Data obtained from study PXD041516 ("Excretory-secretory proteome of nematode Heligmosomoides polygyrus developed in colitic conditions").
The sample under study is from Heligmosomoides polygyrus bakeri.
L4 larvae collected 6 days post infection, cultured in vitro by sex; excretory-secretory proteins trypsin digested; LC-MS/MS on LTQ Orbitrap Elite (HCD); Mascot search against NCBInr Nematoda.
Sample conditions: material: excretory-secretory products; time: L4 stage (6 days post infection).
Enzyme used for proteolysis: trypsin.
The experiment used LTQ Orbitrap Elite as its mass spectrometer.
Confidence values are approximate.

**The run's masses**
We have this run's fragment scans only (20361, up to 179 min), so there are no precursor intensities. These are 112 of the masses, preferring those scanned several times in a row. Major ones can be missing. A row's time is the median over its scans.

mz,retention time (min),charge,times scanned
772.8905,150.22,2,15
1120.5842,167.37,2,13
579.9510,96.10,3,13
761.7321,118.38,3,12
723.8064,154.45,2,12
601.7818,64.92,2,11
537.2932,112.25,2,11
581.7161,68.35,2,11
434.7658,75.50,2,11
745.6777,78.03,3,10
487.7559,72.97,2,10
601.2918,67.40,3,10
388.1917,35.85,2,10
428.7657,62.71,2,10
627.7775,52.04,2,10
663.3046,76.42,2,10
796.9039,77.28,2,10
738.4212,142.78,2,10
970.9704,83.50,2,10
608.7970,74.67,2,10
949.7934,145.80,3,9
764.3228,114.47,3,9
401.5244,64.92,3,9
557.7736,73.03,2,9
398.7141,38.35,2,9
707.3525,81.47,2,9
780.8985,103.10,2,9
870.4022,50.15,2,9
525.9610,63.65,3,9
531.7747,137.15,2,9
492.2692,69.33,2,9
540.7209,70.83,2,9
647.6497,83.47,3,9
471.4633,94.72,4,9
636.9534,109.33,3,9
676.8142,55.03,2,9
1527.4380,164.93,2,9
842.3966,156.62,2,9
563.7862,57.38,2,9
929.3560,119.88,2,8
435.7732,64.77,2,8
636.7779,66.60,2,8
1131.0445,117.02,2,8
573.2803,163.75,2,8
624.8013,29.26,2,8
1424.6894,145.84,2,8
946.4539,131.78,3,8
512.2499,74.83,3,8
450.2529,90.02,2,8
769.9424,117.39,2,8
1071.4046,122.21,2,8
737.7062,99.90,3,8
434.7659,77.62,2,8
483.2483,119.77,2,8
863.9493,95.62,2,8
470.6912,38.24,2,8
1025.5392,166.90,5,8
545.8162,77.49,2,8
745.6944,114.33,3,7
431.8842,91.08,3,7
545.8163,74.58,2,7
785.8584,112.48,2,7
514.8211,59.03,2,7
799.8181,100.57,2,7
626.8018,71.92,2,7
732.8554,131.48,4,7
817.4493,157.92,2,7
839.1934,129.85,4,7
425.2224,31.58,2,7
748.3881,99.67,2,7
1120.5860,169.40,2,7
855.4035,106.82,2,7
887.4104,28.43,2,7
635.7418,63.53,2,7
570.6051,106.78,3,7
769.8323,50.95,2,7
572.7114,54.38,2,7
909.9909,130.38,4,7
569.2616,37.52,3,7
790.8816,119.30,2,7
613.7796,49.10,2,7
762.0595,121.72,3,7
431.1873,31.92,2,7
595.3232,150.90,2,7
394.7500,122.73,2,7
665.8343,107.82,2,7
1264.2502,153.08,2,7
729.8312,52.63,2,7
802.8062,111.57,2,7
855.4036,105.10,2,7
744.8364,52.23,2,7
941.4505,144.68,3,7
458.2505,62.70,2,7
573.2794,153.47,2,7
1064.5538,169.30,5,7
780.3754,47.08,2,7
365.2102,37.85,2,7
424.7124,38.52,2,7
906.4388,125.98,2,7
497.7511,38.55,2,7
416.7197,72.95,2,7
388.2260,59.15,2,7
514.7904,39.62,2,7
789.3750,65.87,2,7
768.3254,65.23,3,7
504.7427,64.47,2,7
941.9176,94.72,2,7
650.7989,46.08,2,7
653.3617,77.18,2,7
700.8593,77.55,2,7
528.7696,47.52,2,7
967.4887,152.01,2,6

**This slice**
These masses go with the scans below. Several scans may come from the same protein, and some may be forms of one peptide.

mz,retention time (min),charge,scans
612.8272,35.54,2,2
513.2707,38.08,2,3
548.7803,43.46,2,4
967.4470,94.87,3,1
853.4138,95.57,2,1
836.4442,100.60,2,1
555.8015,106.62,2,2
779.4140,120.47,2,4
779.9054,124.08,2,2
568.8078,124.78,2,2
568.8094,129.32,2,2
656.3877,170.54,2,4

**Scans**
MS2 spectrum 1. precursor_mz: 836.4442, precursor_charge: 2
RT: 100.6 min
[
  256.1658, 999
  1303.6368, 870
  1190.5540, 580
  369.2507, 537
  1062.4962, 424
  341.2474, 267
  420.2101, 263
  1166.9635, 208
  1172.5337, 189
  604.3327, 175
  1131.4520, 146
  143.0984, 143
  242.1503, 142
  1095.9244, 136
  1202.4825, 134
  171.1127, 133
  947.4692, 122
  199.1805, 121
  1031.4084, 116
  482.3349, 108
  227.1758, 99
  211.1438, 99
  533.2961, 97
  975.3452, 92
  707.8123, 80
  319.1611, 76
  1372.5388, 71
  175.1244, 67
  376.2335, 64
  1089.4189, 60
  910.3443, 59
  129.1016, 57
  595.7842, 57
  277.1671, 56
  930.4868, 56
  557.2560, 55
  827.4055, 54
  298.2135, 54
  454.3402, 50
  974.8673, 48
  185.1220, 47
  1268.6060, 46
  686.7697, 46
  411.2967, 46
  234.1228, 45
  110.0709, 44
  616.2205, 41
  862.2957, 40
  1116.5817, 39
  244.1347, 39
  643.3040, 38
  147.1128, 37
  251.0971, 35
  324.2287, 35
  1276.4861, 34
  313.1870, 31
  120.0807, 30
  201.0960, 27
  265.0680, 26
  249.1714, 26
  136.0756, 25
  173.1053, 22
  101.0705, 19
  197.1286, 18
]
Putative peptide: AALILQDDEVAITGDK 0.99
From: Large ribosomal subunit protein P1 (HPBE_LOCUS16805, A0A183G5C8)
Fragment assignments:
  147.11 y1 +K
  319.16 y3 +GD
  420.21 y4 +T
  533.30 y5 +I
  604.33 y6 +A
  947.47 y9 +DEV
  1062.50 y10 +D
  1190.55 y11 +Q
  595.78 y11(2+)
  1303.64 y12 +L
  256.17 b3 +AAL
  369.25 b4 +I
  482.33 b5 +L
  129.10 y1-H2O
  1172.53 y11-H2O
  454.34 a5
  171.11 int(VA)
  199.18 int(LI-CO)
  227.18 int(LI)
  242.15 int(LQ)
  298.21 int(ALI)
  411.30 int(ALIL)
  101.07 imm Q

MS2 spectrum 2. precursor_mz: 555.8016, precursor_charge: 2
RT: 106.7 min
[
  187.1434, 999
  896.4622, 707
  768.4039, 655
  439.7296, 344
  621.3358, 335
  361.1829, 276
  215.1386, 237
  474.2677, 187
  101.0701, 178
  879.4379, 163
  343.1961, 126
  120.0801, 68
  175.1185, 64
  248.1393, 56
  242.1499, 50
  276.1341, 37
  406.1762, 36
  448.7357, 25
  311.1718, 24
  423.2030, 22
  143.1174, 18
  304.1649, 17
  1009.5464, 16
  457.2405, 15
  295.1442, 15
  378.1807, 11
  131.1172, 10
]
Putative peptide: TLQFFIGER 0.99
From: Large ribosomal subunit protein uL10 (HPBE_LOCUS182, A0A183F257)
Fragment assignments:
  175.12 y1 +R
  304.16 y2 +E
  361.18 y3 +G
  474.27 y4 +I
  621.34 y5 +F
  311.17 y5(2+)
  768.40 y6 +F
  896.46 y7 +Q
  448.74 y7(2+)
  1009.55 y8 +L
  215.14 b2 +TL
  343.20 b3 +Q
  457.24 y4-NH3
  879.44 y7-NH3
  439.73 y7-H2O(2+)
  187.14 a2
  242.15 int(LQ)
  248.14 int(QF-CO)
  276.13 int(QF)
  295.14 int(FF)
  423.20 int(QFF)
  101.07 imm Q
  120.08 imm F

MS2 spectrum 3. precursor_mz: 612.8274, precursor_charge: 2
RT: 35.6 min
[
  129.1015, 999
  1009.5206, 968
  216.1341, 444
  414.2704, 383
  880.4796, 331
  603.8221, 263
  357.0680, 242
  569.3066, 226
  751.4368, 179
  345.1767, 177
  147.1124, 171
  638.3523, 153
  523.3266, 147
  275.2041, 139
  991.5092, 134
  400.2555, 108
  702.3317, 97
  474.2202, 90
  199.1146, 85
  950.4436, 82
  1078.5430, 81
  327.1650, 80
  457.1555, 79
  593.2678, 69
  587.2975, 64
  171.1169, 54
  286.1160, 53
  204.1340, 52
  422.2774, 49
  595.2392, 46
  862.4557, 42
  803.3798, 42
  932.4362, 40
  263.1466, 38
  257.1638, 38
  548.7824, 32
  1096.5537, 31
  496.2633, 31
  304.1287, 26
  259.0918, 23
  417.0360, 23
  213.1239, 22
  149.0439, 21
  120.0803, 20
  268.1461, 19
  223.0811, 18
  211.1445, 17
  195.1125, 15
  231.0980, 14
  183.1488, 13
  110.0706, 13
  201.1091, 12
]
Putative peptide: SKEEIDTFKK 0.99
From: Large ribosomal subunit protein uL10 (HPBE_LOCUS182, A0A183F257)
Fragment assignments:
  147.11 y1 +K
  275.20 y2 +K
  422.28 y3 +F
  523.33 y4 +T
  638.35 y5 +D
  751.44 y6 +I
  880.48 y7 +E
  1009.52 y8 +E
  569.31 y9(2+) +K
  216.13 b2 +SK
  345.18 b3 +E
  474.22 b4 +E
  587.30 b5 +I
  702.33 b6 +D
  803.38 b7 +T
  950.44 b8 +F
  1078.54 b9 +K
  129.10 y1-H2O
  991.51 y8-H2O
  496.26 y8-H2O(2+)
  327.17 b3-H2O
  932.44 b8-H2O
  603.82 prec-H2O(2+)
  231.10 int(EE-CO)
  259.09 int(EE)
  120.08 imm F

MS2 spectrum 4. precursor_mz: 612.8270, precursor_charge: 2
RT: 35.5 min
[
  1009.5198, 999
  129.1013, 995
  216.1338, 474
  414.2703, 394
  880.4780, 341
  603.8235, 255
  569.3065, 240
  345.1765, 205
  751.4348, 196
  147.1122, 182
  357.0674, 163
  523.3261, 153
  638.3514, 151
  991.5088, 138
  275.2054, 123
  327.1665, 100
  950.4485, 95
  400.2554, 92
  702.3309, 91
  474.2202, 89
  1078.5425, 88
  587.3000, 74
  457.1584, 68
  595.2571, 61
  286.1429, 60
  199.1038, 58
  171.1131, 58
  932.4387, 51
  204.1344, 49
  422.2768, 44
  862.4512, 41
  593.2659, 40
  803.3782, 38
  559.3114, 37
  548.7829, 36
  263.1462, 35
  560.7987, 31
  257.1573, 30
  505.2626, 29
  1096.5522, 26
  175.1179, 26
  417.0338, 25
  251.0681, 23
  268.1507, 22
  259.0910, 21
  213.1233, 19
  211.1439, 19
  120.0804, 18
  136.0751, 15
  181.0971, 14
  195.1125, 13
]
Same precursor as scan 3 and at about the same time. The peaks in common include scan 3's y2, y3, y4, y5, y6, y7, y8 and y9(2+).
Putative peptide: SKEEIDTFKK 0.99
From: Large ribosomal subunit protein uL10 (HPBE_LOCUS182, A0A183F257)
Fragment assignments:
  147.11 y1 +K
  275.21 y2 +K
  422.28 y3 +F
  523.33 y4 +T
  638.35 y5 +D
  751.43 y6 +I
  880.48 y7 +E
  1009.52 y8 +E
  505.26 y8(2+)
  569.31 y9(2+) +K
  216.13 b2 +SK
  345.18 b3 +E
  474.22 b4 +E
  587.30 b5 +I
  702.33 b6 +D
  803.38 b7 +T
  950.45 b8 +F
  1078.54 b9 +K
  129.10 y1-H2O
  991.51 y8-H2O
  560.80 y9-NH3(2+)
  327.17 b3-H2O
  932.44 b8-H2O
  559.31 a5
  603.82 prec-H2O(2+)
  259.09 int(EE)
  120.08 imm F

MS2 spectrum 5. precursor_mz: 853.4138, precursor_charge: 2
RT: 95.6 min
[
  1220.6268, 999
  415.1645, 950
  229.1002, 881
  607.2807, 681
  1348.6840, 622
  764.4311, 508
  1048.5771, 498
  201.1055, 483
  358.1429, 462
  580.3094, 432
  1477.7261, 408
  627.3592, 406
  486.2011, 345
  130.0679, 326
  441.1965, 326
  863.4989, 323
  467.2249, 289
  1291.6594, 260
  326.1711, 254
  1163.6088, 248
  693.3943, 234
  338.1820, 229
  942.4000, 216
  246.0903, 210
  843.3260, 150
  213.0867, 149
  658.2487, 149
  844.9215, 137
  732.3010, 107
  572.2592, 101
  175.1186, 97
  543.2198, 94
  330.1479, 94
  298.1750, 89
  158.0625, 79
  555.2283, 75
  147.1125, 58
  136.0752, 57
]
Putative peptide: (+26)-MAEGAGDGQVAIIEYR 0.85 / other 0.15
From: Large ribosomal subunit protein uL10 (HPBE_LOCUS182, A0A183F257)
Fragment assignments:
  175.12 y1 +R
  338.18 y2 +Y
  467.22 y3 +E
  580.31 y4 +I
  693.39 y5 +I
  764.43 y6 +A
  863.50 y7 +V
  1048.58 y9 +GQ
  1163.61 y10 +D
  1220.63 y11 +G
  1291.66 y12 +A
  1348.68 y13 +G
  1477.73 y14 +E
  158.06 b1 +(+26)-M
  229.10 b2 +A
  358.14 b3 +E
  415.16 b4 +G
  486.20 b5 +A
  543.22 b6 +G
  658.25 b7 +D
  843.33 b9 +GQ
  942.40 b10 +V
  130.07 a1
  201.11 a2
  330.15 a3
  136.08 imm Y

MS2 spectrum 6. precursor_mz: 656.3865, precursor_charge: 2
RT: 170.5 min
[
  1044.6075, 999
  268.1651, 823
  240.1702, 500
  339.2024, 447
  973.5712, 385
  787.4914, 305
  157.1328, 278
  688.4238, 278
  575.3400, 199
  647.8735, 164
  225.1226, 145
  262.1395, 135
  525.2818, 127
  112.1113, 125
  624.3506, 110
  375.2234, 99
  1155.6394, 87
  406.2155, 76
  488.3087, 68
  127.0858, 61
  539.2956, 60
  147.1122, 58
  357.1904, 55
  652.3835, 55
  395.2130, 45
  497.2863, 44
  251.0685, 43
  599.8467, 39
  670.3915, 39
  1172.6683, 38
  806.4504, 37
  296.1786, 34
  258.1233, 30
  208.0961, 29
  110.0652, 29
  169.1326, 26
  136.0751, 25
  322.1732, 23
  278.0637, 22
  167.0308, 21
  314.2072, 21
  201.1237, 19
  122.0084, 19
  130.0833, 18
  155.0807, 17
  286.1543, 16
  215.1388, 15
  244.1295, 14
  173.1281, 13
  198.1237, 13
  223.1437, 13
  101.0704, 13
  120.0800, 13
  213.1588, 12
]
Putative peptide: (+26)-IQAWVLSLLDK 0.90
From: Large ribosomal subunit protein uL10 (HPBE_LOCUS182, A0A183F257)
Fragment assignments:
  147.11 y1 +K
  262.14 y2 +D
  375.22 y3 +L
  488.31 y4 +L
  575.34 y5 +S
  688.42 y6 +L
  787.49 y7 +V
  973.57 y8 +W
  1044.61 y9 +A
  1172.67 y10 +Q
  268.17 b2 +(+26)-IQ
  339.20 b3 +A
  525.28 b4 +W
  624.35 b5 +V
  244.13 y2-H2O
  1155.64 y10-NH3
  322.17 b3-NH3
  806.45 b7-H2O
  112.11 a1
  240.17 a2
  497.29 a4
  647.87 prec-NH3(2+)
  173.13 int(LS-CO)
  201.12 int(LS)
  213.16 int(VL)
  258.12 int(AW)
  286.15 int(WV)
  314.21 int(LSL)
  357.19 int(AWV)
  101.07 imm Q

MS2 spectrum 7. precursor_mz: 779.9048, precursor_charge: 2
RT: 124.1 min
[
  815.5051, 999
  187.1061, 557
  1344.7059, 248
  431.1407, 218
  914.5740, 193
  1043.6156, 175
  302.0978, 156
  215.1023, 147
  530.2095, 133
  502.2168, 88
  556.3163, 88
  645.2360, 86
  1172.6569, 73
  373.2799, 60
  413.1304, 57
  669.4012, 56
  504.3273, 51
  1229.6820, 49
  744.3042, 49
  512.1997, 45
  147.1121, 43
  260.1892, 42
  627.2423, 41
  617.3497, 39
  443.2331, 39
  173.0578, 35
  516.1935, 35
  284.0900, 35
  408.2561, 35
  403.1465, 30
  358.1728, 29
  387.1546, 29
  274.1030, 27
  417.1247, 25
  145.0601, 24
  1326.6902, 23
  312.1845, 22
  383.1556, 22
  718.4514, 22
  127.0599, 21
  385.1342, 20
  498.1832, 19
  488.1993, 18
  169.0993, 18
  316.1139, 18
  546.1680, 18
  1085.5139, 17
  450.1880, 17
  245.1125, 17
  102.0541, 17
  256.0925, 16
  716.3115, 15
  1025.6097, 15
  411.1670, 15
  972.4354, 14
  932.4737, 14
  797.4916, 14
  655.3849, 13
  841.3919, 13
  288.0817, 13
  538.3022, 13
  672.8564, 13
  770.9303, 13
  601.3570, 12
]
Putative peptide: DVN(deam)GEEVPTLMLIK 0.99
From: Large ribosomal subunit protein uL10 (HPBE_LOCUS182, A0A183F257)
Fragment assignments:
  147.11 y1 +K
  373.28 y3 +LI
  718.45 y6 +TLM
  815.51 y7 +P
  408.26 y7(2+)
  914.57 y8 +V
  1043.62 y9 +E
  1172.66 y10 +E
  1229.68 y11 +G
  1344.71 y12 +N(deam)
  672.86 y12(2+)
  215.10 b2 +DV
  387.15 b4 +N(deam)G
  516.19 b5 +E
  645.24 b6 +E
  744.30 b7 +V
  797.49 y7-H2O
  1025.61 y9-H2O
  1326.69 y12-H2O
  498.18 b5-H2O
  187.11 a2
  488.20 a5
  716.31 a7
  284.09 int(N(deam)GE-H2O)
  302.10 int(N(deam)GE)
  316.11 int(GEE)
  431.14 int(N(deam)GEE)
  443.23 int(PTLM)
  556.32 int(PTLML)
  669.40 int(PTLMLI)
  102.05 imm E

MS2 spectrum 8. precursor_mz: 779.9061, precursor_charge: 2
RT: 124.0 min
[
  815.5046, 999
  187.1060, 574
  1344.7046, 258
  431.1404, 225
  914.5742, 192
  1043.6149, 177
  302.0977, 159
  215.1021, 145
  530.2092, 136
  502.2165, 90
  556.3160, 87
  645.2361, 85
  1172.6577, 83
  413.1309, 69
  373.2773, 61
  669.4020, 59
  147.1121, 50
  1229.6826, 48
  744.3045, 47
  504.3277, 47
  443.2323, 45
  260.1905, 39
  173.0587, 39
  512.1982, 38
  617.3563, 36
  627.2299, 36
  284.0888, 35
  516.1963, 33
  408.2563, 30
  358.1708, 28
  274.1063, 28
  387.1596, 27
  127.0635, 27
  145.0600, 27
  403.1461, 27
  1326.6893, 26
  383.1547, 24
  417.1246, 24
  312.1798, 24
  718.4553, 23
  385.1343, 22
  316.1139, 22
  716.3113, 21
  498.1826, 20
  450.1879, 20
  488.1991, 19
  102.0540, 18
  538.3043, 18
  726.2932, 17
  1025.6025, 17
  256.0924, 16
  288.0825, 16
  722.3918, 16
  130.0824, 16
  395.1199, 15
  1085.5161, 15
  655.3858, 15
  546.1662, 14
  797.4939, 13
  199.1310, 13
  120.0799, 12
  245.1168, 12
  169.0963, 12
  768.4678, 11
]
Same precursor as scan 7 and at about the same time. The peaks in common include that scan's y6, y7, y7(2+), y8, y9, y10, y11 and y12.
Putative peptide: DVN(deam)GEEVPTLMLIK 0.99
From: Large ribosomal subunit protein uL10 (HPBE_LOCUS182, A0A183F257)
Fragment assignments:
  147.11 y1 +K
  373.28 y3 +LI
  718.46 y6 +TLM
  815.50 y7 +P
  408.26 y7(2+)
  914.57 y8 +V
  1043.61 y9 +E
  1172.66 y10 +E
  1229.68 y11 +G
  1344.70 y12 +N(deam)
  722.39 y13(2+) +V
  215.10 b2 +DV
  516.20 b5 +N(deam)GE
  645.24 b6 +E
  744.30 b7 +V
  797.49 y7-H2O
  1025.60 y9-H2O
  1326.69 y12-H2O
  498.18 b5-H2O
  627.23 b6-H2O
  726.29 b7-H2O
  187.11 a2
  488.20 a5
  716.31 a7
  284.09 int(N(deam)GE-H2O)
  302.10 int(N(deam)GE)
  316.11 int(GEE)
  431.14 int(N(deam)GEE)
  443.23 int(PTLM)
  556.32 int(PTLML)
  669.40 int(PTLMLI)
  102.05 imm E

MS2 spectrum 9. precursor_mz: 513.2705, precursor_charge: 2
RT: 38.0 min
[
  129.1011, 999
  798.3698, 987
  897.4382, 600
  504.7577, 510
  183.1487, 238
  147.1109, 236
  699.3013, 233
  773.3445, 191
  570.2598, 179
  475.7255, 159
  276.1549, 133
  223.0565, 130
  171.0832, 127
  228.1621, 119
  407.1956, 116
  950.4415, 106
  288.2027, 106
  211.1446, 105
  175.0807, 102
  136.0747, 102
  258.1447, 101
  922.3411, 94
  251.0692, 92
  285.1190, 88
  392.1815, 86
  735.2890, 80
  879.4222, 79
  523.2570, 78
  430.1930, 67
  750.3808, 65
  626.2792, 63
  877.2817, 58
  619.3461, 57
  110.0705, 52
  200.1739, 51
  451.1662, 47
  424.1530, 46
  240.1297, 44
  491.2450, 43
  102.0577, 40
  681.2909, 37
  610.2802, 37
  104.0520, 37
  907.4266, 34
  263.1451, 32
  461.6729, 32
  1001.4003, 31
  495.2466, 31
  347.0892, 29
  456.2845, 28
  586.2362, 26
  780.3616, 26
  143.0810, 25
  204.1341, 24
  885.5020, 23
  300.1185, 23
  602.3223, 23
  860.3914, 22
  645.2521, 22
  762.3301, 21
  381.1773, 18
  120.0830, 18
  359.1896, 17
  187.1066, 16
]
Putative peptide: KVVEYMEK 0.99
From: Large ribosomal subunit protein uL10 (HPBE_LOCUS182, A0A183F257)
Fragment assignments:
  147.11 y1 +K
  276.15 y2 +E
  407.20 y3 +M
  570.26 y4 +Y
  699.30 y5 +E
  798.37 y6 +V
  897.44 y7 +V
  456.28 b4
  619.35 b5 +Y
  750.38 b6 +M
  879.42 b7 +E
  129.10 y1-H2O
  258.14 y2-H2O
  681.29 y5-H2O
  780.36 y6-H2O
  211.14 b2-NH3
  602.32 b5-NH3
  200.17 a2
  504.76 prec-NH3(2+)
  392.18 int(VEY)
  424.15 int(EYM)
  104.05 imm M
  136.07 imm Y

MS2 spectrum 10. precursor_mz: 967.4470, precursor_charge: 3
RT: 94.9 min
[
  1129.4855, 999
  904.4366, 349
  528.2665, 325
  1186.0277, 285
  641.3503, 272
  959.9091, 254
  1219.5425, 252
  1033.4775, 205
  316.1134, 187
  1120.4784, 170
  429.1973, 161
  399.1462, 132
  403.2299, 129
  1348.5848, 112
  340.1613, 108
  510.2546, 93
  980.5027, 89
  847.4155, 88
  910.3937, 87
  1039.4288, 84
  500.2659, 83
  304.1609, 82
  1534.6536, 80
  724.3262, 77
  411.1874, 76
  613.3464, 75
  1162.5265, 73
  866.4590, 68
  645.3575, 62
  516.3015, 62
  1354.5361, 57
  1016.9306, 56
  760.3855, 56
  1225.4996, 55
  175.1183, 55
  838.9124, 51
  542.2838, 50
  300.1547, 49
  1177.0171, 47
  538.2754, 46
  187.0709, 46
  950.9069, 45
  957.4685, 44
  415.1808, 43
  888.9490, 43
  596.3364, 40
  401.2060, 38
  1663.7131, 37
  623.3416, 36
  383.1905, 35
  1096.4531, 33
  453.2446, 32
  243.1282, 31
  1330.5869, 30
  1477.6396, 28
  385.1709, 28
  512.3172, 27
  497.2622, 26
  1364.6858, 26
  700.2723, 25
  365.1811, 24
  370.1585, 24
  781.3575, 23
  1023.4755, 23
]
Putative peptide: EGEIVLPGANPSAEGEEGEEGSDEIVER with an M+2 precursor 0.99
From: Large ribosomal subunit protein uL10 (HPBE_LOCUS182, A0A183F257)
Fragment assignments:
  175.12 y1 +R
  304.16 y2 +E
  403.23 y3 +V
  645.36 y5 +EI
  760.39 y6 +D
  847.42 y7 +S
  904.44 y8 +G
  1033.48 y9 +E
  1162.53 y10 +E
  1219.54 y11 +G
  1348.58 y12 +E
  1477.64 y13 +E
  1534.65 y14 +G
  959.91 y18(2+)
  1016.93 y19(2+) +N
  1129.49 y22(2+) +PGA
  1186.03 y23(2+) +L
  187.07 b2 +EG
  316.11 b3 +E
  429.20 b4 +I
  528.27 b5 +V
  641.35 b6 +L
  866.46 b9 +PGA
  980.50 b10 +N
  950.91 y18-H2O(2+)
  1120.48 y22-H2O(2+)
  1177.02 y23-H2O(2+)
  411.19 b4-H2O
  510.25 b5-H2O
  623.34 b6-H2O
  401.21 a4
  300.15 int(GEI)
  340.16 int(PGAN)
  385.17 int(PSAE)

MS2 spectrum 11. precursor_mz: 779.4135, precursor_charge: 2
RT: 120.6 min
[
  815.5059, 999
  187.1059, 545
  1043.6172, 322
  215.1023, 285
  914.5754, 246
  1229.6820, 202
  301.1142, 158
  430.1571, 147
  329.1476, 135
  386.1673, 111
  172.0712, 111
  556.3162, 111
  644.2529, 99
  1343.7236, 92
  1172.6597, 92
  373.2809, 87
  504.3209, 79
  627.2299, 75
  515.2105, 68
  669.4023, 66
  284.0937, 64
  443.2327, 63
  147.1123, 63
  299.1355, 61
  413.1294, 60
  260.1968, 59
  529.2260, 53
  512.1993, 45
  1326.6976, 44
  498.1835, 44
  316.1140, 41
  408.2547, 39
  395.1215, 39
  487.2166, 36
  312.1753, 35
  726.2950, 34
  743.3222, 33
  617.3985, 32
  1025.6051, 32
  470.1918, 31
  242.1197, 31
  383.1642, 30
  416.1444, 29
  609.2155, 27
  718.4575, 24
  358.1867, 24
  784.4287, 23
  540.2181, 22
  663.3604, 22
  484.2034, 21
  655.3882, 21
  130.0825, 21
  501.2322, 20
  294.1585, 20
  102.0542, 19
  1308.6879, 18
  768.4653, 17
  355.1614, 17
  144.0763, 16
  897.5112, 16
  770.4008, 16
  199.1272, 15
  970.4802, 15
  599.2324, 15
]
Against scan 7, the neutral mass is about 0.98 Da lighter. Shared peaks include that scan's y3, y6, y7, y7(2+), y8, y9, y10 and y11. Shifted by that mass: that scan's b4 to 386.17, b5 to 515.21, b6 to 644.25, b7 to 743.32, y12 to 1343.72.
Putative peptide: DVNGEEVPTLMLIK 0.99
From: Large ribosomal subunit protein uL10 (HPBE_LOCUS182, A0A183F257)
Fragment assignments:
  147.11 y1 +K
  260.20 y2 +I
  373.28 y3 +L
  504.32 y4 +M
  718.46 y6 +TL
  815.51 y7 +P
  408.25 y7(2+)
  914.58 y8 +V
  1043.62 y9 +E
  1172.66 y10 +E
  1229.68 y11 +G
  1343.72 y12 +N
  215.10 b2 +DV
  329.15 b3 +N
  386.17 b4 +G
  515.21 b5 +E
  644.25 b6 +E
  743.32 b7 +V
  1025.61 y9-H2O
  1326.70 y12-NH3
  663.36 y12-H2O(2+)
  498.18 b5-NH3
  627.23 b6-NH3
  726.30 b7-NH3
  187.11 a2
  487.22 a5
  770.40 prec-H2O(2+)
  144.08 int(NG-CO)
  172.07 int(NG)
  301.11 int(NGE)
  316.11 int(GEE)
  430.16 int(NGEE)
  443.23 int(PTLM)
  556.32 int(PTLML)
  669.40 int(PTLMLI)
  102.05 imm E

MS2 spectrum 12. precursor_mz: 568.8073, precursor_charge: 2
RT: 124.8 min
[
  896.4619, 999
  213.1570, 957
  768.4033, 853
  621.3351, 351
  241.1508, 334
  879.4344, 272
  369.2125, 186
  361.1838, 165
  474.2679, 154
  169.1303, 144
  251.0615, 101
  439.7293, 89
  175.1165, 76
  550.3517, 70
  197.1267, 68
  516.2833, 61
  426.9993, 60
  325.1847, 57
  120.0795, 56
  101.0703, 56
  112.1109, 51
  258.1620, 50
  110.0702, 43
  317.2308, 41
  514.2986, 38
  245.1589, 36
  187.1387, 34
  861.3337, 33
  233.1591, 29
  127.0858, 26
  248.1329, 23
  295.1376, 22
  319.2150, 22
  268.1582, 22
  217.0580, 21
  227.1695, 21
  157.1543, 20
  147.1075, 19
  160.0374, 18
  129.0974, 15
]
Compared with scan 2, this peptide measures about 26.01 Da heavier. Shared peaks include that scan's y1, y3, y4, y5, y6 and y7. Shifted by that mass: that scan's b2 to 241.15, b3 to 369.21.
Putative peptide: (+26)-TLQFFIGER 0.85 / other 0.15
From: Large ribosomal subunit protein uL10 (HPBE_LOCUS182, A0A183F257)
Fragment assignments:
  175.12 y1 +R
  361.18 y3 +GE
  474.27 y4 +I
  621.34 y5 +F
  768.40 y6 +F
  896.46 y7 +Q
  241.15 b2 +(+26)-TL
  369.21 b3 +Q
  516.28 b4 +F
  879.43 y7-NH3
  439.73 y7-H2O(2+)
  213.16 a2
  101.07 imm Q
  120.08 imm F

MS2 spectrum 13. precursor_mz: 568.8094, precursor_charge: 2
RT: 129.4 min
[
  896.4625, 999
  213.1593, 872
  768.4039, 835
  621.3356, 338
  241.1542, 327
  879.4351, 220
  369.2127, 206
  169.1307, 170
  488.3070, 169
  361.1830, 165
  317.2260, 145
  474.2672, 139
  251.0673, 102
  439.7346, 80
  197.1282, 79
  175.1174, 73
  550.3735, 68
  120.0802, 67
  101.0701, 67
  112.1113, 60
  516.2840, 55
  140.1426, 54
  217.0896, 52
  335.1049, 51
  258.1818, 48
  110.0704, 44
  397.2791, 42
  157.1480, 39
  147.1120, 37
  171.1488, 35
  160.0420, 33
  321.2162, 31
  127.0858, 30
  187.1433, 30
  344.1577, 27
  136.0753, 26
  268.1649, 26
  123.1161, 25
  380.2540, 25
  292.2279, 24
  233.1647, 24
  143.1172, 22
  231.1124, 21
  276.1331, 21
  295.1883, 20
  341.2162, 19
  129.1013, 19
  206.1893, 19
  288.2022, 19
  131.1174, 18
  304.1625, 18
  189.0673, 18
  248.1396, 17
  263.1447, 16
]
The same precursor as scan 12, but 5 min later. The peaks in common include scan 12's b3, b4, y1, y3, y4, y5, y6 and y7.
Putative peptide: (+26)-TLQFFIGER 0.85 / other 0.15
From: Large ribosomal subunit protein uL10 (HPBE_LOCUS182, A0A183F257)
Fragment assignments:
  175.12 y1 +R
  304.16 y2 +E
  361.18 y3 +G
  474.27 y4 +I
  621.34 y5 +F
  768.40 y6 +F
  896.46 y7 +Q
  241.15 b2 +(+26)-TL
  369.21 b3 +Q
  516.28 b4 +F
  344.16 y3-NH3
  879.44 y7-NH3
  439.73 y7-H2O(2+)
  213.16 a2
  341.22 a3
  248.14 int(QF-CO)
  276.13 int(QF)
  101.07 imm Q
  120.08 imm F

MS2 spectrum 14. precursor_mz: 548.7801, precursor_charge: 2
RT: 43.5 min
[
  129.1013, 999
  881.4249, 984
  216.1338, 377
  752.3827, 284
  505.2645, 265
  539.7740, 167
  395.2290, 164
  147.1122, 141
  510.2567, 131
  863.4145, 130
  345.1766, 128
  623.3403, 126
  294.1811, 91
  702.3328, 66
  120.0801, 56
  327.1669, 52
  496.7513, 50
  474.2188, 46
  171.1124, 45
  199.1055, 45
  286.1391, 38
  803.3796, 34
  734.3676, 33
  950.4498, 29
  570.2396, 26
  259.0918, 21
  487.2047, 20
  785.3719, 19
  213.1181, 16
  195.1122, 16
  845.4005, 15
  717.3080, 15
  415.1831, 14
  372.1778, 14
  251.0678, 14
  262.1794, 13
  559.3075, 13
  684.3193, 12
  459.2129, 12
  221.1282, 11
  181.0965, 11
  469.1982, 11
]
Against scan 4, the neutral mass is about 128.09 Da lighter. Recurring here: that scan's b2, b3, b4, b6, b7, b8 and y1. Moved by the same mass: scan 4's y3 to 294.18 (y2 here), y4 to 395.23 (y3 here), y5 to 510.26 (y4 here), y6 to 623.34 (y5 here), y7 to 752.38 (y6 here).
Putative peptide: SKEEIDTFK 0.99
From: Large ribosomal subunit protein uL10 (HPBE_LOCUS182, A0A183F257)
Fragment assignments:
  147.11 y1 +K
  294.18 y2 +F
  395.23 y3 +T
  510.26 y4 +D
  623.34 y5 +I
  752.38 y6 +E
  881.42 y7 +E
  505.26 y8(2+) +K
  216.13 b2 +SK
  345.18 b3 +E
  474.22 b4 +E
  702.33 b6 +ID
  803.38 b7 +T
  950.45 b8 +F
  129.10 y1-H2O
  734.37 y6-H2O
  863.41 y7-H2O
  496.75 y8-NH3(2+)
  199.11 b2-NH3
  327.17 b3-H2O
  684.32 b6-H2O
  785.37 b7-H2O
  539.77 prec-H2O(2+)
  259.09 int(EE)
  372.18 int(EEI)
  487.20 int(EEID)
  120.08 imm F

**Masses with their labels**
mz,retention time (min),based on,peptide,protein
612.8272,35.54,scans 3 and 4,SKEEIDTFKK,Large ribosomal subunit protein uL10 (A0A183F257)
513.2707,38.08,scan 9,KVVEYMEK,Large ribosomal subunit protein uL10 (A0A183F257)
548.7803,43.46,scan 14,SKEEIDTFK,Large ribosomal subunit protein uL10 (A0A183F257)
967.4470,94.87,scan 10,EGEIVLPGANPSAEGEEGEEGSDEIVER with an M+2 precursor,Large ribosomal subunit protein uL10 (A0A183F257)
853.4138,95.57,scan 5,(+26)-MAEGAGDGQVAIIEYR,Large ribosomal subunit protein uL10 (A0A183F257)
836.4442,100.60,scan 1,AALILQDDEVAITGDK,Large ribosomal subunit protein P1 (A0A183G5C8)
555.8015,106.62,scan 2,TLQFFIGER,Large ribosomal subunit protein uL10 (A0A183F257)
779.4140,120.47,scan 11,DVNGEEVPTLMLIK,Large ribosomal subunit protein uL10 (A0A183F257)
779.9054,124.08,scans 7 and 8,DVN(deam)GEEVPTLMLIK,Large ribosomal subunit protein uL10 (A0A183F257)
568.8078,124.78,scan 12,(+26)-TLQFFIGER,Large ribosomal subunit protein uL10 (A0A183F257)
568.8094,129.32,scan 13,(+26)-TLQFFIGER,Large ribosomal subunit protein uL10 (A0A183F257)
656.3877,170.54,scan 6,(+26)-IQAWVLSLLDK,Large ribosomal subunit protein uL10 (A0A183F257)

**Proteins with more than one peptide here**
- Scans 2, 3, 4, 5, 6, 7, 8, 9, 10, 11, 12, 13 and 14: 8 peptides of Large ribosomal subunit protein uL10 (HPBE_LOCUS182, A0A183F257). These scans cover residues 369-396, 428-435, 439-448, 450-460 and 465-503 of its 511 residues.